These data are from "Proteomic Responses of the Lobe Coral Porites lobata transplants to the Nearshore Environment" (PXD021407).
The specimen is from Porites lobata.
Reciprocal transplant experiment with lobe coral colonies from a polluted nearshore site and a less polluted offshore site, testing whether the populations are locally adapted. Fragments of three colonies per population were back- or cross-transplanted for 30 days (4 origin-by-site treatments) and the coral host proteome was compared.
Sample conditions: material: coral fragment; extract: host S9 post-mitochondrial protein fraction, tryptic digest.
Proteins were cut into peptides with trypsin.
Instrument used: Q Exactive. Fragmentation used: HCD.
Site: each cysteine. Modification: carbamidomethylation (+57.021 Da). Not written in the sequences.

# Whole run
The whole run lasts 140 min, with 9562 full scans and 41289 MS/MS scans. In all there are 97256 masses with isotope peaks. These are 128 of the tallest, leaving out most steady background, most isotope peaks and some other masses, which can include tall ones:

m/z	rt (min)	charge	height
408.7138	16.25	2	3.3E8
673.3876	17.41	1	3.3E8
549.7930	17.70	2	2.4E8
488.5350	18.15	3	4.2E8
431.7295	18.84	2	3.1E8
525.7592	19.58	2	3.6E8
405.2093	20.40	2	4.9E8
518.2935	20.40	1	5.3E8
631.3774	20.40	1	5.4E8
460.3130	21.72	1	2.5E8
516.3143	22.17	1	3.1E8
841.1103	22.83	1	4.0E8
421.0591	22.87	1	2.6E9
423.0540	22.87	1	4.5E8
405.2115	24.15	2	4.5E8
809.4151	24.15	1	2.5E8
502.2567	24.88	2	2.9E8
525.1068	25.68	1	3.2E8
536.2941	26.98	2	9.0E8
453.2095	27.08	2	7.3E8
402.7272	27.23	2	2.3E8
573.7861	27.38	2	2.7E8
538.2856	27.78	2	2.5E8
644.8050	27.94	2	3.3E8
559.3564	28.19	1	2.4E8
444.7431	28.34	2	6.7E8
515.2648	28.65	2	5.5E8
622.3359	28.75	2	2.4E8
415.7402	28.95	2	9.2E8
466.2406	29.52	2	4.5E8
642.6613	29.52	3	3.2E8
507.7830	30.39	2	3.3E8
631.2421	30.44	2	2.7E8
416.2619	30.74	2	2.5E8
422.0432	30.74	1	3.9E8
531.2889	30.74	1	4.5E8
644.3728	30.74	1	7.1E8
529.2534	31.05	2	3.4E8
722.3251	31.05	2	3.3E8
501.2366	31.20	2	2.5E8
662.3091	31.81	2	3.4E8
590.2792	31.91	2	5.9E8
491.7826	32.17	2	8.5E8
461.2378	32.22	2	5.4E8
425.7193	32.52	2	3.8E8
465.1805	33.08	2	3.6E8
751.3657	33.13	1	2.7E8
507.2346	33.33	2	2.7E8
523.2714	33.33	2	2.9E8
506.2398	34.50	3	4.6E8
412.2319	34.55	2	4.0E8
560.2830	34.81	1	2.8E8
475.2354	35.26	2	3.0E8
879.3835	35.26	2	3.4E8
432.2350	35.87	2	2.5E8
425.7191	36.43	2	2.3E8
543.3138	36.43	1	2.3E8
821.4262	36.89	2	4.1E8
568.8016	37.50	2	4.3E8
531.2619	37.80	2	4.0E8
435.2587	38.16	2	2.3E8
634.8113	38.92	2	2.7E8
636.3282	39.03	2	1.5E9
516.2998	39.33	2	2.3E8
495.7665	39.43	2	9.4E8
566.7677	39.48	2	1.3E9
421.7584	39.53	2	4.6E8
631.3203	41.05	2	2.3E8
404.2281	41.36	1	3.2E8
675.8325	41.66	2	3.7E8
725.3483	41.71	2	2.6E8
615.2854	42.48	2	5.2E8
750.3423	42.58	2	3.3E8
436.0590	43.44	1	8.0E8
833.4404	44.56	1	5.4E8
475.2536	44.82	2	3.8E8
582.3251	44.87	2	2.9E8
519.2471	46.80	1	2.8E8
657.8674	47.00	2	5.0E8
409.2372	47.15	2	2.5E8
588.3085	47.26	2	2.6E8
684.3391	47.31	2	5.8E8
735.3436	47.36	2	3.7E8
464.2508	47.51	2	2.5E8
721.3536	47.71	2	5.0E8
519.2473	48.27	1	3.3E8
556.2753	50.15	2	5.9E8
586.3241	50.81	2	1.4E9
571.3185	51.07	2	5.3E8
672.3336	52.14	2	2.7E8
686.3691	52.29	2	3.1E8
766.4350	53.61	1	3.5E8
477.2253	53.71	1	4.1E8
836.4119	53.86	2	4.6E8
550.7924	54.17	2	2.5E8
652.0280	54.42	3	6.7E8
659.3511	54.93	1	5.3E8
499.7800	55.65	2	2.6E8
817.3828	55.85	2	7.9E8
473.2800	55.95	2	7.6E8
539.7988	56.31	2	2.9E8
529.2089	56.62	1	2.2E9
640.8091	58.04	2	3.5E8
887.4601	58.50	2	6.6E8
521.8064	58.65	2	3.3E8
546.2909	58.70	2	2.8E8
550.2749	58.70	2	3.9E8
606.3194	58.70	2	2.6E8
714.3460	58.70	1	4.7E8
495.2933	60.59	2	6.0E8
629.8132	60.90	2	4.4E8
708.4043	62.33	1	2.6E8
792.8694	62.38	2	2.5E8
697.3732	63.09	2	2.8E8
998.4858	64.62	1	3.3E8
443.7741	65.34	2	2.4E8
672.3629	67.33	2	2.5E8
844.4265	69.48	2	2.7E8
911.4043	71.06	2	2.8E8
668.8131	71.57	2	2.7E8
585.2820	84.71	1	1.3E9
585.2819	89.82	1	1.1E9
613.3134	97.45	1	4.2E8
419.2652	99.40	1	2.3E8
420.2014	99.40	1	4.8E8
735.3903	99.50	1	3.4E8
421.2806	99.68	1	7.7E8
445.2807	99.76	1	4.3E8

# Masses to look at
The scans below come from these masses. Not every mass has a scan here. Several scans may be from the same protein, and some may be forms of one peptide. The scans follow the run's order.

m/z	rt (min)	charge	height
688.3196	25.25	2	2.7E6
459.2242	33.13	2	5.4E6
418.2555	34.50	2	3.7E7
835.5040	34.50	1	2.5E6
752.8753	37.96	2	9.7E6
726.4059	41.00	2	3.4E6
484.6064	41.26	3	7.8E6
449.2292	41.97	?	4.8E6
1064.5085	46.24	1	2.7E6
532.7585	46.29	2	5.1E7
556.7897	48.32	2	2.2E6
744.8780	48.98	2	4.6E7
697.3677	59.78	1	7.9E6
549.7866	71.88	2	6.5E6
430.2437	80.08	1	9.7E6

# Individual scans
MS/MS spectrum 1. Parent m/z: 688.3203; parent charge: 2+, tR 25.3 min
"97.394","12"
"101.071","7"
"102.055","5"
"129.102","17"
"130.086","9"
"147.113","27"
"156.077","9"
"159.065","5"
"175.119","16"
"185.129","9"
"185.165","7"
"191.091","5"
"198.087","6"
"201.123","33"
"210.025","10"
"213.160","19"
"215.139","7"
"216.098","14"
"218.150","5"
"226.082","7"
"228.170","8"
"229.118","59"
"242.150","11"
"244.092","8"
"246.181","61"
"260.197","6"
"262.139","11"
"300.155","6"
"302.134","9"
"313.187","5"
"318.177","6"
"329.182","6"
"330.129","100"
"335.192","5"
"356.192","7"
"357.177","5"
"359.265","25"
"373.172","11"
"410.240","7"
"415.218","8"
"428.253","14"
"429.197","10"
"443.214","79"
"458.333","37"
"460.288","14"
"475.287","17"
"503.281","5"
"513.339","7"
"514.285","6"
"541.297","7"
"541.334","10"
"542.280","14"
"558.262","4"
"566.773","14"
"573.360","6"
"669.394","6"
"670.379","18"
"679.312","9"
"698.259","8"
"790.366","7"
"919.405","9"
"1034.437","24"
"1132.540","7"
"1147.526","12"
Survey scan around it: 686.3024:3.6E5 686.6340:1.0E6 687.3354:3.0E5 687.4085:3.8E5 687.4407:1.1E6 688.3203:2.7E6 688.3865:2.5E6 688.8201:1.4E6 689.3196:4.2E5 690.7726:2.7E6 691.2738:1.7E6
Peak assignments: 147.113 y1+, 218.150 y2+, 790.366 y7+, 919.405 y8+, 1034.437 y9+, 1147.526 y10+, 229.118 b2+, 129.102 y1-H2O+, 130.086 y1-NH3+, 329.182 y3-NH3+, 201.123 a2+, 679.312 precursor-H2O++, 101.071 imm Q, 102.055 imm E
Sequence: VEIDENDNTQAK, 99%
Source protein: von Willebrand factor A domain-containing protein 5A (PLOB_00046326, A0ABN8PP82)

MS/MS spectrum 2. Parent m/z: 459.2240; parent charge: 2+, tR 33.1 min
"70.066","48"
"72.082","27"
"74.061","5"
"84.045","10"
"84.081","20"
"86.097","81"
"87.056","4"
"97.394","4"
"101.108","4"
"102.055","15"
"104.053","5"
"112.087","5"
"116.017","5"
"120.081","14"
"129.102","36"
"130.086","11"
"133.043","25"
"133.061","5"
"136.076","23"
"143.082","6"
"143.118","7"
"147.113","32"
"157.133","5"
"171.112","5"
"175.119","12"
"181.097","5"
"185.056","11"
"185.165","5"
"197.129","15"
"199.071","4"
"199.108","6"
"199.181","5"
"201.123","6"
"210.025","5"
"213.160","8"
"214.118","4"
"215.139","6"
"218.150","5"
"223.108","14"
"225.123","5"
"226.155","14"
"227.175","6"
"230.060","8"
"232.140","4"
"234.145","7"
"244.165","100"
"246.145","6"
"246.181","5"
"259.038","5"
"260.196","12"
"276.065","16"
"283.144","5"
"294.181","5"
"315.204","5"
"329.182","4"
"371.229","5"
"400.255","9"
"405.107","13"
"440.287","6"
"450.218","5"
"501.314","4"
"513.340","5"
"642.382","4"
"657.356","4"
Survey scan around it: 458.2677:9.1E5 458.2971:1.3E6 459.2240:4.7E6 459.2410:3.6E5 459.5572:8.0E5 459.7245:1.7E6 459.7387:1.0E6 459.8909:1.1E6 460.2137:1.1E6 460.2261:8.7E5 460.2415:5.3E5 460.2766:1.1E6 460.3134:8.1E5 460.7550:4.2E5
Peak assignments: 147.113 y1+, 244.165 y2+, 400.255 y4+, 513.340 y5+, 642.382 y6+, 276.065 b2+, 405.107 b3+, 129.102 y1-H2O+, 130.086 y1-NH3+, 226.155 y2-H2O+, 133.043 a1+, 450.218 precursor-H2O++, 143.118 int. IG-CO, 171.112 int. IG, 197.129 int. VP, 70.066 imm P, 72.082 imm V, 84.045 imm E-H2O, 84.081 imm K-NH3, 86.097 imm L/I, 101.108 imm K, 102.055 imm E
Sequence: CDEIGVPK, 98%
Source protein: Transgelin (PLOB_00000053, A0ABN8MNQ7)

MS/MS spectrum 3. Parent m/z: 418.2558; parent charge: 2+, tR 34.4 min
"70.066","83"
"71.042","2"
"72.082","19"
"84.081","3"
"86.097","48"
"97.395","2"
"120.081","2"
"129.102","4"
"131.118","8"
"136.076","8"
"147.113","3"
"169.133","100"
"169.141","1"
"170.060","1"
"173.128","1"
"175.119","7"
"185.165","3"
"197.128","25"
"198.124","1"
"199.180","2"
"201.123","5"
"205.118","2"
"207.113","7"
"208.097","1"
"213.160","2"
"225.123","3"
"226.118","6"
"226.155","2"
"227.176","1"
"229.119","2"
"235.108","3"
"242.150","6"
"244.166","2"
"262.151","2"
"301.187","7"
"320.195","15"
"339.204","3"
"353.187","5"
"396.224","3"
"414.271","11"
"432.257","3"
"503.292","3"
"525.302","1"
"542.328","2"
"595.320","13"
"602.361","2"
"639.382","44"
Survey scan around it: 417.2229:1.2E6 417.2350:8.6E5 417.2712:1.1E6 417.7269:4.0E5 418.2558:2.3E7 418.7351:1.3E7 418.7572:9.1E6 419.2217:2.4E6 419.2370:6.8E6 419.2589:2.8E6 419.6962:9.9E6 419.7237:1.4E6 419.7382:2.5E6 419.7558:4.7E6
Peak assignments: 147.113 y1+, 244.166 y2+, 301.187 y3+, 414.271 y4+, 542.328 y5+, 639.382 y6+, 320.195 y6++, 197.128 b2+, 129.102 y1-H2O+, 226.155 y2-H2O+, 525.302 y5-NH3+, 169.133 a2+, 198.124 int. PQ-CO, 226.118 int. PQ, 242.150 int. QL, 339.204 int. PQL, 396.224 int. PQLG, 70.066 imm P, 72.082 imm V, 84.081 imm K-NH3, 86.097 imm L/I
Sequence: PVPQLGPK, 99%
Source protein: Transgelin (PLOB_00000053, A0ABN8MNQ7)

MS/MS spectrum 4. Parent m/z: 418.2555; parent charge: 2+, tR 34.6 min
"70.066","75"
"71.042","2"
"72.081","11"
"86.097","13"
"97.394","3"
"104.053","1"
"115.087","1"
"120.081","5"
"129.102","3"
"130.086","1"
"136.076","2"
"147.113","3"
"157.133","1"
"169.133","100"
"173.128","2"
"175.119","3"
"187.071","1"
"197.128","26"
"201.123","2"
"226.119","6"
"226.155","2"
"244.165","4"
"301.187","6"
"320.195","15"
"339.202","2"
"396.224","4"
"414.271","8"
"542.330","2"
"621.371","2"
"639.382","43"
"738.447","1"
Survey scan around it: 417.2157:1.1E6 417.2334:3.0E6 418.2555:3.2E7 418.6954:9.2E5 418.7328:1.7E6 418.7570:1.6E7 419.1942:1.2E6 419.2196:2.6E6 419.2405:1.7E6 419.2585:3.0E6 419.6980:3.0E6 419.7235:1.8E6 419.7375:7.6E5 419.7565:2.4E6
The same precursor as scan 3 and at about the same time. Recurring here: scan 3's b2+, y1+, y2+, y3+, y4+, y5+, y6+ and y6++.
Peak assignments: 147.113 y1+, 244.165 y2+, 301.187 y3+, 414.271 y4+, 542.330 y5+, 639.382 y6+, 320.195 y6++, 738.447 y7+, 197.128 b2+, 129.102 y1-H2O+, 130.086 y1-NH3+, 226.155 y2-H2O+, 169.133 a2+, 226.119 int. PQ, 339.202 int. PQL, 396.224 int. PQLG, 70.066 imm P, 72.081 imm V, 86.097 imm L/I
Sequence: PVPQLGPK, 99%
Source protein: Transgelin (PLOB_00000053, A0ABN8MNQ7)

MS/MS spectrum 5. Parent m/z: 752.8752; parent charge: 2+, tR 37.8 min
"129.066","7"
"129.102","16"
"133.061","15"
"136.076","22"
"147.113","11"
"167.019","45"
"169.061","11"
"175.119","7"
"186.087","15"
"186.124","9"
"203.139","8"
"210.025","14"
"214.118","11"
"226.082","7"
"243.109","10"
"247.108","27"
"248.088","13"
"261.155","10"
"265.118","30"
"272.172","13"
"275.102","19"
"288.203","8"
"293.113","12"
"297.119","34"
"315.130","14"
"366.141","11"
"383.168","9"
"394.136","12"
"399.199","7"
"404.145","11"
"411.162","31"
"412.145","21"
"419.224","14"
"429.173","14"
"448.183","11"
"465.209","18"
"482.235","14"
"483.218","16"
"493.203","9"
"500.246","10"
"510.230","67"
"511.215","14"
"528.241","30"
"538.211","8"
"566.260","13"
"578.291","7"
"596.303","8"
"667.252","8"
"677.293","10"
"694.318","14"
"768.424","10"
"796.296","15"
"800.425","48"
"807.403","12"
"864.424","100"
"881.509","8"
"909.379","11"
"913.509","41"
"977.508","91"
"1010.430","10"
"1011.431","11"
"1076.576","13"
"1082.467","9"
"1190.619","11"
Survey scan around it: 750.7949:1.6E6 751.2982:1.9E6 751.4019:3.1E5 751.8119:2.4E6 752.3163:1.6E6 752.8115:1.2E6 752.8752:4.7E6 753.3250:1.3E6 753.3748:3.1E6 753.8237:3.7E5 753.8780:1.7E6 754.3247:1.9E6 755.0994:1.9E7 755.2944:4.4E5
Peak assignments: 147.113 y1+, 261.155 y2+, 419.224 y4+, 566.260 y5+, 694.318 y6+, 807.403 y7+, 864.424 y8+, 977.508 y9+, 1076.576 y10+, 1190.619 y11+, 315.130 b3+, 429.173 b4+, 528.241 b5+, 129.102 y1-H2O+, 677.293 y6-NH3+, 800.425 y8-CH4SO+, 913.509 y9-CH4SO+, 169.061 b2-H2O+, 297.119 b3-H2O+, 411.162 b4-H2O+, 412.145 b4-NH3+, 510.230 b5-H2O+, 511.215 b5-NH3+, 500.246 a5+, 186.087 int. GQ, 186.124 int. NV-CO, 214.118 int. NV, 243.109 int. QN, 399.199 int. GQNV
Sequence: EGQNVIGLQM(+15.99)GTNK, 65%; alternatively EGQNVIGIQM(+15.99)GTNK, 35%
Source protein: Transgelin (PLOB_00000053, A0ABN8MNQ7)
Probable second peptide in the scan: EYEATLEECCAK, 2+, precursor 751.81. Ions: 293.113 b2+, 538.211 y4+, 667.252 y5+, 796.296 y6+, 909.379 y7+, 1010.430 y8+

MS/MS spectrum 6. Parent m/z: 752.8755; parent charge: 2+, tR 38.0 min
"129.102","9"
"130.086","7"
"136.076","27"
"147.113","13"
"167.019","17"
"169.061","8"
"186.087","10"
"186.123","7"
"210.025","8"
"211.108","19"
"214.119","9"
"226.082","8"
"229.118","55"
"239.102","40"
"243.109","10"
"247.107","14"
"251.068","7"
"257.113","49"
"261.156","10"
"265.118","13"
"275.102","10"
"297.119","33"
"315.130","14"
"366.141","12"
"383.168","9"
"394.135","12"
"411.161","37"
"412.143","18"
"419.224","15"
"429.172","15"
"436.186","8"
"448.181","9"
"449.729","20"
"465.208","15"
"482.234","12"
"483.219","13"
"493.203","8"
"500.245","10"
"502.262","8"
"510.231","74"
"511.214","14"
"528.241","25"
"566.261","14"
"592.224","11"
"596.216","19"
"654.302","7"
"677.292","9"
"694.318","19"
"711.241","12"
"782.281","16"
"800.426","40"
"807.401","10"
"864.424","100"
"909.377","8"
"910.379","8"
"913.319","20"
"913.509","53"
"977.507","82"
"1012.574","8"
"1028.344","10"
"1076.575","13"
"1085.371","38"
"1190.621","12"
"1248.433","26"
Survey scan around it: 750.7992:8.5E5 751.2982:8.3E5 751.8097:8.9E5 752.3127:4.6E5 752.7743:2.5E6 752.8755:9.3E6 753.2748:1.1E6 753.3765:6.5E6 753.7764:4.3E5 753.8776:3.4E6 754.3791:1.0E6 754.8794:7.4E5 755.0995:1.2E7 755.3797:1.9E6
Peak assignments: 147.113 y1+, 261.156 y2+, 419.224 y4+, 566.261 y5+, 694.318 y6+, 807.401 y7+, 864.424 y8+, 977.507 y9+, 1076.575 y10+, 1190.621 y11+, 315.130 b3+, 429.172 b4+, 528.241 b5+, 129.102 y1-H2O+, 130.086 y1-NH3+, 502.262 y5-CH4SO+, 677.292 y6-NH3+, 800.426 y8-CH4SO+, 913.509 y9-CH4SO+, 1012.574 y10-CH4SO+, 169.061 b2-H2O+, 297.119 b3-H2O+, 411.161 b4-H2O+, 412.143 b4-NH3+, 510.231 b5-H2O+, 511.214 b5-NH3+, 500.245 a5+, 186.087 int. GQ, 186.123 int. NV-CO, 214.119 int. NV, 243.109 int. QN
Sequence: EGQNVIGLQM(+15.99)GTNK, 65%; alternatively EGQNVIGIQM(+15.99)GTNK, 35%
Source protein: Transgelin (PLOB_00000053, A0ABN8MNQ7)

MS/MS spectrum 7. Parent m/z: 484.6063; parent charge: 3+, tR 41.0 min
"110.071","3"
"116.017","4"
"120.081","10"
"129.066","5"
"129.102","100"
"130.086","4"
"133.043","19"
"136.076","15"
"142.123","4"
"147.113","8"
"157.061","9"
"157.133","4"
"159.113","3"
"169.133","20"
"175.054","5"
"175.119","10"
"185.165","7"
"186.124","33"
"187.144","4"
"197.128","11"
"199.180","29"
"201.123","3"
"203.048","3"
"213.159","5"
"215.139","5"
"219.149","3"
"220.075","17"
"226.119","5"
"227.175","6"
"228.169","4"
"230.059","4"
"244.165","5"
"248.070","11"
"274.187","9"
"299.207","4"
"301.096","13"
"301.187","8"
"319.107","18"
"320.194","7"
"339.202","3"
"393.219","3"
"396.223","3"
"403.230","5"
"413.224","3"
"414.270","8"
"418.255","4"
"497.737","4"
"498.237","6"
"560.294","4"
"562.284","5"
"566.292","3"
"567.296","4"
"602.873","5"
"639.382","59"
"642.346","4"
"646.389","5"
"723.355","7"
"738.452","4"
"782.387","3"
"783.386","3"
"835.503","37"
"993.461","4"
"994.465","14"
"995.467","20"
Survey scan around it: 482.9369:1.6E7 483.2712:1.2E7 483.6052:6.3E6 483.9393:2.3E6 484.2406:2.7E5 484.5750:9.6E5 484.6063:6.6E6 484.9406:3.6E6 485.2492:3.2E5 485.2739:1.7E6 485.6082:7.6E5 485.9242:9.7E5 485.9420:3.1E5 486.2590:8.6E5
Relative to scan 3, the neutral mass is about 616.30 Da heavier. Recurring here: that scan's y1+, y2+, y3+, y4+, y6+ and y6++.
Peak assignments: 147.113 y1+, 244.165 y2+, 301.187 y3+, 414.270 y4+, 639.382 y6+, 320.194 y6++, 738.452 y7+, 835.503 y8+, 418.255 y8++, 602.873 y12++, 646.389 y13++, 248.070 b2+, 319.107 b3+, 129.102 y1-H2O+, 130.086 y1-NH3+, 230.059 b2-H2O+, 301.096 b3-H2O+, 133.043 a1+, 220.075 a2+, 299.207 int. LGK, 339.202 int. PQL, 396.223 int. PQLG
Sequence: CSALGKPVPQLGPK, 99%
Source protein: Transgelin (PLOB_00000053, A0ABN8MNQ7)

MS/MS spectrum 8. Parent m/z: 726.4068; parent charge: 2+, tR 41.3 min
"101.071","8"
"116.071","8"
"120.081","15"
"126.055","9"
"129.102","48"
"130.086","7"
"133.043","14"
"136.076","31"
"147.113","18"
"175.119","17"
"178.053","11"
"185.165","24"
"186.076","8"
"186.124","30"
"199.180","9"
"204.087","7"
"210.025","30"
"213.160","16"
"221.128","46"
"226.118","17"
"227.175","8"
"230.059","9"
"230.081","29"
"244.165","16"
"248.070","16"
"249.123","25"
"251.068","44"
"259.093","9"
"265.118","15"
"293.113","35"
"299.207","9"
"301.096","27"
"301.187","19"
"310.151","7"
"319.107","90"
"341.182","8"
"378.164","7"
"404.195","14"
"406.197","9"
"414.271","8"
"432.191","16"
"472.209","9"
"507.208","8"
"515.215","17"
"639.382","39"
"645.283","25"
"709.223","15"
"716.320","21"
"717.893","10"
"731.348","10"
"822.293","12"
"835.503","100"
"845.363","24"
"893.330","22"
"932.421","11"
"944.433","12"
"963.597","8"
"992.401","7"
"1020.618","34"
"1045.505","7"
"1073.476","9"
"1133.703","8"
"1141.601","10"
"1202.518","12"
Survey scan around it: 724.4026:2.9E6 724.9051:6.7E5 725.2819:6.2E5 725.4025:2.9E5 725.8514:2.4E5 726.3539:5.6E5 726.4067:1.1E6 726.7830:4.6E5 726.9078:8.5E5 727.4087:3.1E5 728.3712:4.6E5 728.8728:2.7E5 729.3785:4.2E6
Same neutral mass as scan 7, at another charge and at about the same time. Shared peaks include scan 7's b2+, b3+, y1+, y2+, y3+, y4+, y6+ and y8+.
Peak assignments: 147.113 y1+, 244.165 y2+, 301.187 y3+, 414.271 y4+, 639.382 y6+, 835.503 y8+, 963.597 y9+, 1020.618 y10+, 1133.703 y11+, 248.070 b2+, 319.107 b3+, 432.191 b4+, 129.102 y1-H2O+, 130.086 y1-NH3+, 230.059 b2-H2O+, 301.096 b3-H2O+, 133.043 a1+, 404.195 a4+, 717.893 precursor-NH3++, 299.207 int. LGK, 101.071 imm Q
Sequence: CSALGKPVPQLGPK, 99%
Source protein: Transgelin (PLOB_00000053, A0ABN8MNQ7)

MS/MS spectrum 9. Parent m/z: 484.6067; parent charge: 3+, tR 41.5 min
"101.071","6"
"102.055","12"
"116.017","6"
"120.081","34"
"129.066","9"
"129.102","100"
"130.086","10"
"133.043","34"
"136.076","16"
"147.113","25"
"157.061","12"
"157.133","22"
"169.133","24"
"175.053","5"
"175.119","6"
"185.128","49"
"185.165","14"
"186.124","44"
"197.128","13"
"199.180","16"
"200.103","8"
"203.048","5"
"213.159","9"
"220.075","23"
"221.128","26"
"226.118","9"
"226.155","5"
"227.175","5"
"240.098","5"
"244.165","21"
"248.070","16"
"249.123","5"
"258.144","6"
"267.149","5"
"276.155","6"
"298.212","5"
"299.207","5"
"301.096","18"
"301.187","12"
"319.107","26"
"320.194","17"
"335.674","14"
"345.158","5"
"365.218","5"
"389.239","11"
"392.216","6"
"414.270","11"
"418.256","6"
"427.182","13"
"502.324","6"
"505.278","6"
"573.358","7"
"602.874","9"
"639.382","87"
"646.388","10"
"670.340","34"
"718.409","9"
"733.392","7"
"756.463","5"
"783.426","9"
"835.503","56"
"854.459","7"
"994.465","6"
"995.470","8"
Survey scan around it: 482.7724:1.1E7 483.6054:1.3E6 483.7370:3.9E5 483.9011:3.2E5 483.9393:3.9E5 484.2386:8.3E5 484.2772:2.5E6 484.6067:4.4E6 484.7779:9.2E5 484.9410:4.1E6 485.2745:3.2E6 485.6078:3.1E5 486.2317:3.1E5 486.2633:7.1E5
Same neutral mass as scan 8, at another charge and at about the same time. The peaks in common include scan 8's b2+, b3+, y1+, y2+, y3+, y4+, y6+ and y8+.
Peak assignments: 147.113 y1+, 244.165 y2+, 301.187 y3+, 414.270 y4+, 639.382 y6+, 320.194 y6++, 835.503 y8+, 418.256 y8++, 602.874 y12++, 646.388 y13++, 248.070 b2+, 319.107 b3+, 129.102 y1-H2O+, 130.086 y1-NH3+, 226.155 y2-H2O+, 301.096 b3-H2O+, 133.043 a1+, 220.075 a2+, 299.207 int. LGK, 101.071 imm Q
Sequence: CSALGKPVPQLGPK, 99%
Source protein: Transgelin (PLOB_00000053, A0ABN8MNQ7)

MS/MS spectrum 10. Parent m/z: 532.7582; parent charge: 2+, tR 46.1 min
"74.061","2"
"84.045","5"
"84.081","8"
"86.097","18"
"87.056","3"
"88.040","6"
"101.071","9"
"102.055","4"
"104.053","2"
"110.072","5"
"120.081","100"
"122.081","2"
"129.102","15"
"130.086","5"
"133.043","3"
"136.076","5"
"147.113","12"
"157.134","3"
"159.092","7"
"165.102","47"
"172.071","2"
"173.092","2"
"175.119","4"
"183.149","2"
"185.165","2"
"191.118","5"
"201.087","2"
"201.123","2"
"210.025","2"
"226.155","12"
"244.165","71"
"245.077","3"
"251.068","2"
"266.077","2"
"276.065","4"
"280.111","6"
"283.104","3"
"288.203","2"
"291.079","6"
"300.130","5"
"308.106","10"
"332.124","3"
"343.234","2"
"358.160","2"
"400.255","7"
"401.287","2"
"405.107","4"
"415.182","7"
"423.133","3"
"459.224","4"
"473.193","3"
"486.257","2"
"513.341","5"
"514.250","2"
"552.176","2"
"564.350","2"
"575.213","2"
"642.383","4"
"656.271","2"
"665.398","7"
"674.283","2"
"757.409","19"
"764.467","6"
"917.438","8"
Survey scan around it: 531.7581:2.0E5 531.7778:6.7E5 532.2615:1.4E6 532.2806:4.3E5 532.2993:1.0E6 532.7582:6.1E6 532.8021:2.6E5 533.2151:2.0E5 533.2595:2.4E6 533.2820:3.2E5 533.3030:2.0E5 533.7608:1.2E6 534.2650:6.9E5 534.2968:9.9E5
Against scan 2, the neutral mass is about 147.07 Da heavier. The peaks in common include scan 2's y1+, y2+, y4+, y5+ and y6+. Moved by the same mass: that scan's b2+ to 423.133 (b3+ here), b3+ to 552.176 (b4+ here).
Peak assignments: 147.113 y1+, 244.165 y2+, 343.234 y3+, 400.255 y4+, 513.341 y5+, 642.383 y6+, 757.409 y7+, 917.438 y8+, 459.224 y8++, 308.106 b2+, 423.133 b3+, 552.176 b4+, 129.102 y1-H2O+, 130.086 y1-NH3+, 226.155 y2-H2O+, 280.111 a2+, 245.077 int. DE, 276.065 int. CD, 358.160 int. DEI, 405.107 int. CDE, 415.182 int. DEIG, 84.045 imm E-H2O, 84.081 imm K-NH3, 86.097 imm L/I, 88.040 imm D, 102.055 imm E, 120.081 imm F, 133.043 imm C(cam)
Sequence: FCDEIGVPK, 99%
Source protein: Transgelin (PLOB_00000053, A0ABN8MNQ7)

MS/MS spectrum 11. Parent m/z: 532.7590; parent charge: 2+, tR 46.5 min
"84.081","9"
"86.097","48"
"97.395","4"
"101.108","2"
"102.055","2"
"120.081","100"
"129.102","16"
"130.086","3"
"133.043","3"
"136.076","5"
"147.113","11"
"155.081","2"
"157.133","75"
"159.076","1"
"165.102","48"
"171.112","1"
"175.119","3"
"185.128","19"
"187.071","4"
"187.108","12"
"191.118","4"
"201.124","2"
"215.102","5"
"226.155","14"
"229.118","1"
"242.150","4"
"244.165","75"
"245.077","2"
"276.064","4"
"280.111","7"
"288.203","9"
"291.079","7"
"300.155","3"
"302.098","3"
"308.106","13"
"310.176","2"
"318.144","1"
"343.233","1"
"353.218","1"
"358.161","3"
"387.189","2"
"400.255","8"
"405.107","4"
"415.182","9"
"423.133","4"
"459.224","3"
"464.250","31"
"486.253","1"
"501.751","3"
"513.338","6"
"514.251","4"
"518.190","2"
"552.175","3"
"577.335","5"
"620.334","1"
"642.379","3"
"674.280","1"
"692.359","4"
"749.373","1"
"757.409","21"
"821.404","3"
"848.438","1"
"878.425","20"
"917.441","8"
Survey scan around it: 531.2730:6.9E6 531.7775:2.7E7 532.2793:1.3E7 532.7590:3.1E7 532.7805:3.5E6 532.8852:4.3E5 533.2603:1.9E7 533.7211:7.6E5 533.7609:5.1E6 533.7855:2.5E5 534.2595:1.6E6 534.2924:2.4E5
Same precursor as scan 10 and at about the same time. Shared peaks include scan 10's y2+, y3+, y4+, y5+, y6+, y7+, y8+ and y8++.
Peak assignments: 147.113 y1+, 244.165 y2+, 343.233 y3+, 400.255 y4+, 513.338 y5+, 642.379 y6+, 757.409 y7+, 917.441 y8+, 459.224 y8++, 308.106 b2+, 423.133 b3+, 552.175 b4+, 129.102 y1-H2O+, 130.086 y1-NH3+, 226.155 y2-H2O+, 280.111 a2+, 171.112 int. IG, 245.077 int. DE, 276.064 int. CD, 300.155 int. EIG, 358.161 int. DEI, 405.107 int. CDE, 415.182 int. DEIG, 518.190 int. CDEI, 84.081 imm K-NH3, 86.097 imm L/I, 101.108 imm K, 102.055 imm E, 120.081 imm F, 133.043 imm C(cam)
Sequence: FCDEIGVPK, 99%
Source protein: Transgelin (PLOB_00000053, A0ABN8MNQ7)

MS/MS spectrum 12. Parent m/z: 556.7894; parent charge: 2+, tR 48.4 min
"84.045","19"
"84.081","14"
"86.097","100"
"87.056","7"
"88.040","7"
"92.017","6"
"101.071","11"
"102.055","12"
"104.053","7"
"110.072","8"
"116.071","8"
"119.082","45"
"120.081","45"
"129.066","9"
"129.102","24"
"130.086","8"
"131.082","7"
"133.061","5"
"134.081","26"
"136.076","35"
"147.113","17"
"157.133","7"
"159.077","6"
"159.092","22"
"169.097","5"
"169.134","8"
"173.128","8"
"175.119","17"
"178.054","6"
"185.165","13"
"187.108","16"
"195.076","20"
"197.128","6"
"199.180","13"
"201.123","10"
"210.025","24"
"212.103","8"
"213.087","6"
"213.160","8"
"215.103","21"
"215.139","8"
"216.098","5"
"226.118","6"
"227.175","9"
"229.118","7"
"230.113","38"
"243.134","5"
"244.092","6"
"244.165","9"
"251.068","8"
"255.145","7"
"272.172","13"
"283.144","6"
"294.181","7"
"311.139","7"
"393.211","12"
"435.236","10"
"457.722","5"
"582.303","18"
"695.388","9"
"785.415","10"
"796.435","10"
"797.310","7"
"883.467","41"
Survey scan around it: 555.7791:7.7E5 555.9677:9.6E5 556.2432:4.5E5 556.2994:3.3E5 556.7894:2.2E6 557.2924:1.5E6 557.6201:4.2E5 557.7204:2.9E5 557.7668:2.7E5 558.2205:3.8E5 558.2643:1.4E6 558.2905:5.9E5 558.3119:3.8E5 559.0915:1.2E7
Peak assignments: 175.119 y1+, 272.172 y2+, 435.236 y3+, 582.303 y4+, 695.388 y5+, 796.435 y6+, 883.467 y7+, 230.113 b2+, 255.145 y2-NH3+, 283.144 y4-NH3++, 212.103 b2-H2O+, 213.087 b2-NH3+, 197.128 int. TL-H2O, 215.139 int. TL, 216.098 int. QS, 311.139 int. FY, 84.045 imm Q-NH3, 86.097 imm L/I, 101.071 imm Q, 120.081 imm F, 136.076 imm Y
Sequence: TQSTLFYPR, 99%
Source protein: P/Homo B domain-containing protein (PLOB_00005452, A0ABN8QH98)

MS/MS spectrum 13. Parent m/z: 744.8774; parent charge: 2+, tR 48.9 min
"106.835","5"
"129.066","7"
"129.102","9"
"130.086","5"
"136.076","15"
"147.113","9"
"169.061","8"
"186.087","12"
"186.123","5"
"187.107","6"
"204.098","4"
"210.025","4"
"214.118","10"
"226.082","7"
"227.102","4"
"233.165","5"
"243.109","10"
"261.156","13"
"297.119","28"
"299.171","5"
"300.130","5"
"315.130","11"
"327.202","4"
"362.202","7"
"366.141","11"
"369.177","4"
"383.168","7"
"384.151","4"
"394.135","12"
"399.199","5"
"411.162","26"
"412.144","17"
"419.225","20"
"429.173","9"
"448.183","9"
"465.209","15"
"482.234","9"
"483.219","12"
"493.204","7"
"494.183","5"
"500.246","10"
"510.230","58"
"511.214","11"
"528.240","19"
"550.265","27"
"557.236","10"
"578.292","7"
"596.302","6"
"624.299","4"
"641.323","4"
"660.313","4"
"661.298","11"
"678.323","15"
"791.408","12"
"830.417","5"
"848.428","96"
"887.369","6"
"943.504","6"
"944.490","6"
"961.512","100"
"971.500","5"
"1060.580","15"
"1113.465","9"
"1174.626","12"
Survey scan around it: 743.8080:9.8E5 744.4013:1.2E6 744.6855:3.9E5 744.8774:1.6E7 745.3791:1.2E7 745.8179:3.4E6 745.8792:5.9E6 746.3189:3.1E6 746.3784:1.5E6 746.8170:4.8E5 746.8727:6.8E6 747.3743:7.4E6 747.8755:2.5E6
Peak assignments: 147.113 y1+, 261.156 y2+, 362.202 y3+, 419.225 y4+, 550.265 y5+, 678.323 y6+, 791.408 y7+, 848.428 y8+, 961.512 y9+, 1060.580 y10+, 1174.626 y11+, 315.130 b3+, 429.173 b4+, 528.240 b5+, 641.323 b6+, 129.102 y1-H2O+, 130.086 y1-NH3+, 660.313 y6-H2O+, 661.298 y6-NH3+, 830.417 y8-H2O+, 943.504 y9-H2O+, 944.490 y9-NH3+, 169.061 b2-H2O+, 297.119 b3-H2O+, 411.162 b4-H2O+, 412.144 b4-NH3+, 510.230 b5-H2O+, 511.214 b5-NH3+, 624.299 b6-NH3+, 500.246 a5+, 186.087 int. GQ, 186.123 int. NV-CO, 214.118 int. NV, 243.109 int. QN, 299.171 int. GLQ, 300.130 int. GQN, 327.202 int. NVI, 399.199 int. GQNV
Sequence: EGQNVIGLQMGTNK, 65%; alternatively EGQNVIGIQMGTNK, 35%
Source protein: Transgelin (PLOB_00000053, A0ABN8MNQ7)

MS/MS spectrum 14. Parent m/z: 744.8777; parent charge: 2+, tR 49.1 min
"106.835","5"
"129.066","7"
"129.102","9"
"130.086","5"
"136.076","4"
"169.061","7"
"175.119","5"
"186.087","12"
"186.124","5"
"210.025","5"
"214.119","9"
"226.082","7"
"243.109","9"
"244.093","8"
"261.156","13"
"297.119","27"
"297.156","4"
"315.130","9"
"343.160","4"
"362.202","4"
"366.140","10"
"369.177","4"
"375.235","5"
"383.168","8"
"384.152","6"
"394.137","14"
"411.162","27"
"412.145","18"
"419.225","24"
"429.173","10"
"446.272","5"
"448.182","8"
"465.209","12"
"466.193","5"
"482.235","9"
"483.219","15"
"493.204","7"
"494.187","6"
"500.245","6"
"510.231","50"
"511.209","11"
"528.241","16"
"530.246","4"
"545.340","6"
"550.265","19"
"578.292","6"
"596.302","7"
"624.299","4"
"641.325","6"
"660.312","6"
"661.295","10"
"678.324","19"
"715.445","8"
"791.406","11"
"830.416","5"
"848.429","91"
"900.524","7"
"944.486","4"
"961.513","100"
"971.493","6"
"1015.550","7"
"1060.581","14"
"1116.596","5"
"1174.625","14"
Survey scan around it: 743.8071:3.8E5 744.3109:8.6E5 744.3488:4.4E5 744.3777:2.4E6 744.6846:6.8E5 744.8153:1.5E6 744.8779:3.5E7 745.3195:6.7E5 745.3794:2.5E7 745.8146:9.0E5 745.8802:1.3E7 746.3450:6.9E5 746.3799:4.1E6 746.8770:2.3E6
Peak assignments: 261.156 y2+, 362.202 y3+, 419.225 y4+, 550.265 y5+, 678.324 y6+, 791.406 y7+, 848.429 y8+, 961.513 y9+, 1060.581 y10+, 1174.625 y11+, 315.130 b3+, 429.173 b4+, 528.241 b5+, 641.325 b6+, 129.102 y1-H2O+, 130.086 y1-NH3+, 660.312 y6-H2O+, 661.295 y6-NH3+, 830.416 y8-H2O+, 944.486 y9-NH3+, 169.061 b2-H2O+, 297.119 b3-H2O+, 411.162 b4-H2O+, 412.145 b4-NH3+, 510.231 b5-H2O+, 511.209 b5-NH3+, 624.299 b6-NH3+, 500.245 a5+, 186.087 int. GQ, 186.124 int. NV-CO, 214.119 int. NV, 243.109 int. QN
Sequence: EGQNVIGLQMGTNK, 65%; alternatively EGQNVIGIQMGTNK, 35%
Source protein: Transgelin (PLOB_00000053, A0ABN8MNQ7)

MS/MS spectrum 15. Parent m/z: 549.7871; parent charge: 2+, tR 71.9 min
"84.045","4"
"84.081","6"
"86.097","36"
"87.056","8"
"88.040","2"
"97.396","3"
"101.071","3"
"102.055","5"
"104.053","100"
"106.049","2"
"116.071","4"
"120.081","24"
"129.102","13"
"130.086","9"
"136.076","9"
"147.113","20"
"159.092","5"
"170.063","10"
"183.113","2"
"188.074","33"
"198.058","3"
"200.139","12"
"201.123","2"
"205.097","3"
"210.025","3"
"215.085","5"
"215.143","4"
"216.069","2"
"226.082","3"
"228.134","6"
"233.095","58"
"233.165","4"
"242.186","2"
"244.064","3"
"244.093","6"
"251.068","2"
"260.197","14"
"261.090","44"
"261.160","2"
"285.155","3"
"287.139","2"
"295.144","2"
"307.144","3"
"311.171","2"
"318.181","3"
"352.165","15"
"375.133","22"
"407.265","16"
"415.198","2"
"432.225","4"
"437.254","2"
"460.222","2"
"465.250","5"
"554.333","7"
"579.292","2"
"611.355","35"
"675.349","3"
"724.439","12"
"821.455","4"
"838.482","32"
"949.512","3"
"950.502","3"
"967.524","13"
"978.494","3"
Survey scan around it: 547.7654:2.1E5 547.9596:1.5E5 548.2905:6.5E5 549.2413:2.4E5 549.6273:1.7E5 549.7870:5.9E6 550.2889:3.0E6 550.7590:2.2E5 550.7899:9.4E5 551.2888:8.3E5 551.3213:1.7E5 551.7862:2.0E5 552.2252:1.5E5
Peak assignments: 147.113 y1+, 260.197 y2+, 407.265 y3+, 554.333 y4+, 611.355 y5+, 724.439 y6+, 838.482 y7+, 967.524 y8+, 261.090 b2+, 375.133 b3+, 129.102 y1-H2O+, 130.086 y1-NH3+, 242.186 y2-H2O+, 821.455 y7-NH3+, 949.512 y8-H2O+, 950.502 y8-NH3+, 233.095 a2+, 200.139 int. NI-CO, 205.097 int. GF, 226.082 int. EN-H2O, 228.134 int. NI, 233.165 int. FL-CO, 244.093 int. EN, 261.160 int. FL, 285.155 int. NIG, 295.144 int. FF, 318.181 int. IGF, 352.165 int. GFF, 432.225 int. NIGF, 465.250 int. IGFF, 84.045 imm E-H2O, 84.081 imm K-NH3, 86.097 imm L/I, 87.056 imm N, 102.055 imm E, 104.053 imm M, 120.081 imm F
Sequence: MENIGFFLK, 99%
Source protein: Transgelin (PLOB_00000053, A0ABN8MNQ7)

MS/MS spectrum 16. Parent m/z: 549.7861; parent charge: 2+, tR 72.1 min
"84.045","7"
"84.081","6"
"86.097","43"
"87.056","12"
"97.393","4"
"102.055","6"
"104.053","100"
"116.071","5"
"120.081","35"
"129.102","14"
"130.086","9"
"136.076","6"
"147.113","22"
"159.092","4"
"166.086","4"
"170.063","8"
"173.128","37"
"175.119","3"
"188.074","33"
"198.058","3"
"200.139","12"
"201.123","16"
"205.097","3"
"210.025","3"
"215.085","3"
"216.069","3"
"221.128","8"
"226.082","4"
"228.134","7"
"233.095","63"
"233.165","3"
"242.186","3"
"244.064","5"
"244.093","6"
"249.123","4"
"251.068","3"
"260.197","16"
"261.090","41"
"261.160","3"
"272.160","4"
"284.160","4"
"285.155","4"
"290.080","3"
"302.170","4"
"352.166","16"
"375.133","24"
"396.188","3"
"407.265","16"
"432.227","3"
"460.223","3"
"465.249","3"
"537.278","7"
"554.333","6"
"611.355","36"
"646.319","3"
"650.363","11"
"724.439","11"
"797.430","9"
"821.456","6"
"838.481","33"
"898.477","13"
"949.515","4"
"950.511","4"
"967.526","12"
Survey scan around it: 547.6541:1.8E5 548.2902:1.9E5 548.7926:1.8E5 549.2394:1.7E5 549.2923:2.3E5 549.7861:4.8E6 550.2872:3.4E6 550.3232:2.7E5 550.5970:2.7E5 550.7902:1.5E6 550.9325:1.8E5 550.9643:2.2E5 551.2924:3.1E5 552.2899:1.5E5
The same precursor as scan 15 and at about the same time. The peaks in common include that scan's y1+, y2+, y3+, y4+, y5+, y6+, y7+ and y8+.
Peak assignments: 147.113 y1+, 260.197 y2+, 407.265 y3+, 554.333 y4+, 611.355 y5+, 724.439 y6+, 838.481 y7+, 967.526 y8+, 261.090 b2+, 375.133 b3+, 129.102 y1-H2O+, 130.086 y1-NH3+, 242.186 y2-H2O+, 821.456 y7-NH3+, 949.515 y8-H2O+, 233.095 a2+, 200.139 int. NI-CO, 205.097 int. GF, 226.082 int. EN-H2O, 228.134 int. NI, 233.165 int. FL-CO, 244.093 int. EN, 261.160 int. FL, 285.155 int. NIG, 352.166 int. GFF, 432.227 int. NIGF, 465.249 int. IGFF, 84.045 imm E-H2O, 84.081 imm K-NH3, 86.097 imm L/I, 87.056 imm N, 102.055 imm E, 104.053 imm M, 120.081 imm F, 950.511 y8-H2O+ isotope
Sequence: MENIGFFLK, 99%
Source protein: Transgelin (PLOB_00000053, A0ABN8MNQ7)

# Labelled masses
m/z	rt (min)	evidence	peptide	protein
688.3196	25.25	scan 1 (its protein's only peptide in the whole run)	VEIDENDNTQAK	von Willebrand factor A domain-containing protein 5A (A0ABN8PP82) (rests on one peptide)
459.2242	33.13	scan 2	CDEIGVPK	Transgelin (A0ABN8MNQ7)
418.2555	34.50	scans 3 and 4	PVPQLGPK	Transgelin (A0ABN8MNQ7)
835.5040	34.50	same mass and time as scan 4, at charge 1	PVPQLGPK	Transgelin (A0ABN8MNQ7)
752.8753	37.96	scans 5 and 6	EGQNVIGLQM(+15.99)GTNK (I or L uncertain)	Transgelin (A0ABN8MNQ7)
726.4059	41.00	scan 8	CSALGKPVPQLGPK	Transgelin (A0ABN8MNQ7)
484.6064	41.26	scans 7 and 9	CSALGKPVPQLGPK	Transgelin (A0ABN8MNQ7)
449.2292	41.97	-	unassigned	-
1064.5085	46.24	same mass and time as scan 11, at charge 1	FCDEIGVPK	Transgelin (A0ABN8MNQ7)
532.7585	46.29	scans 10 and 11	FCDEIGVPK	Transgelin (A0ABN8MNQ7)
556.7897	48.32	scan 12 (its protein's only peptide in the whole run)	TQSTLFYPR	P/Homo B domain-containing protein (A0ABN8QH98) (rests on one peptide)
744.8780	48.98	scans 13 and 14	EGQNVIGLQMGTNK (I or L uncertain)	Transgelin (A0ABN8MNQ7)
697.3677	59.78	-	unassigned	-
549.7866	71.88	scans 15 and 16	MENIGFFLK	Transgelin (A0ABN8MNQ7)
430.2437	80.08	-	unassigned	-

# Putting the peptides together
- Scans 2, 3, 4, 5, 6, 7, 8, 9, 10, 11, 13, 14, 15 and 16: 6 peptides of Transgelin (PLOB_00000053, A0ABN8MNQ7). These scans cover residues 85-102, 131-144 and 160-173 of its 405 residues.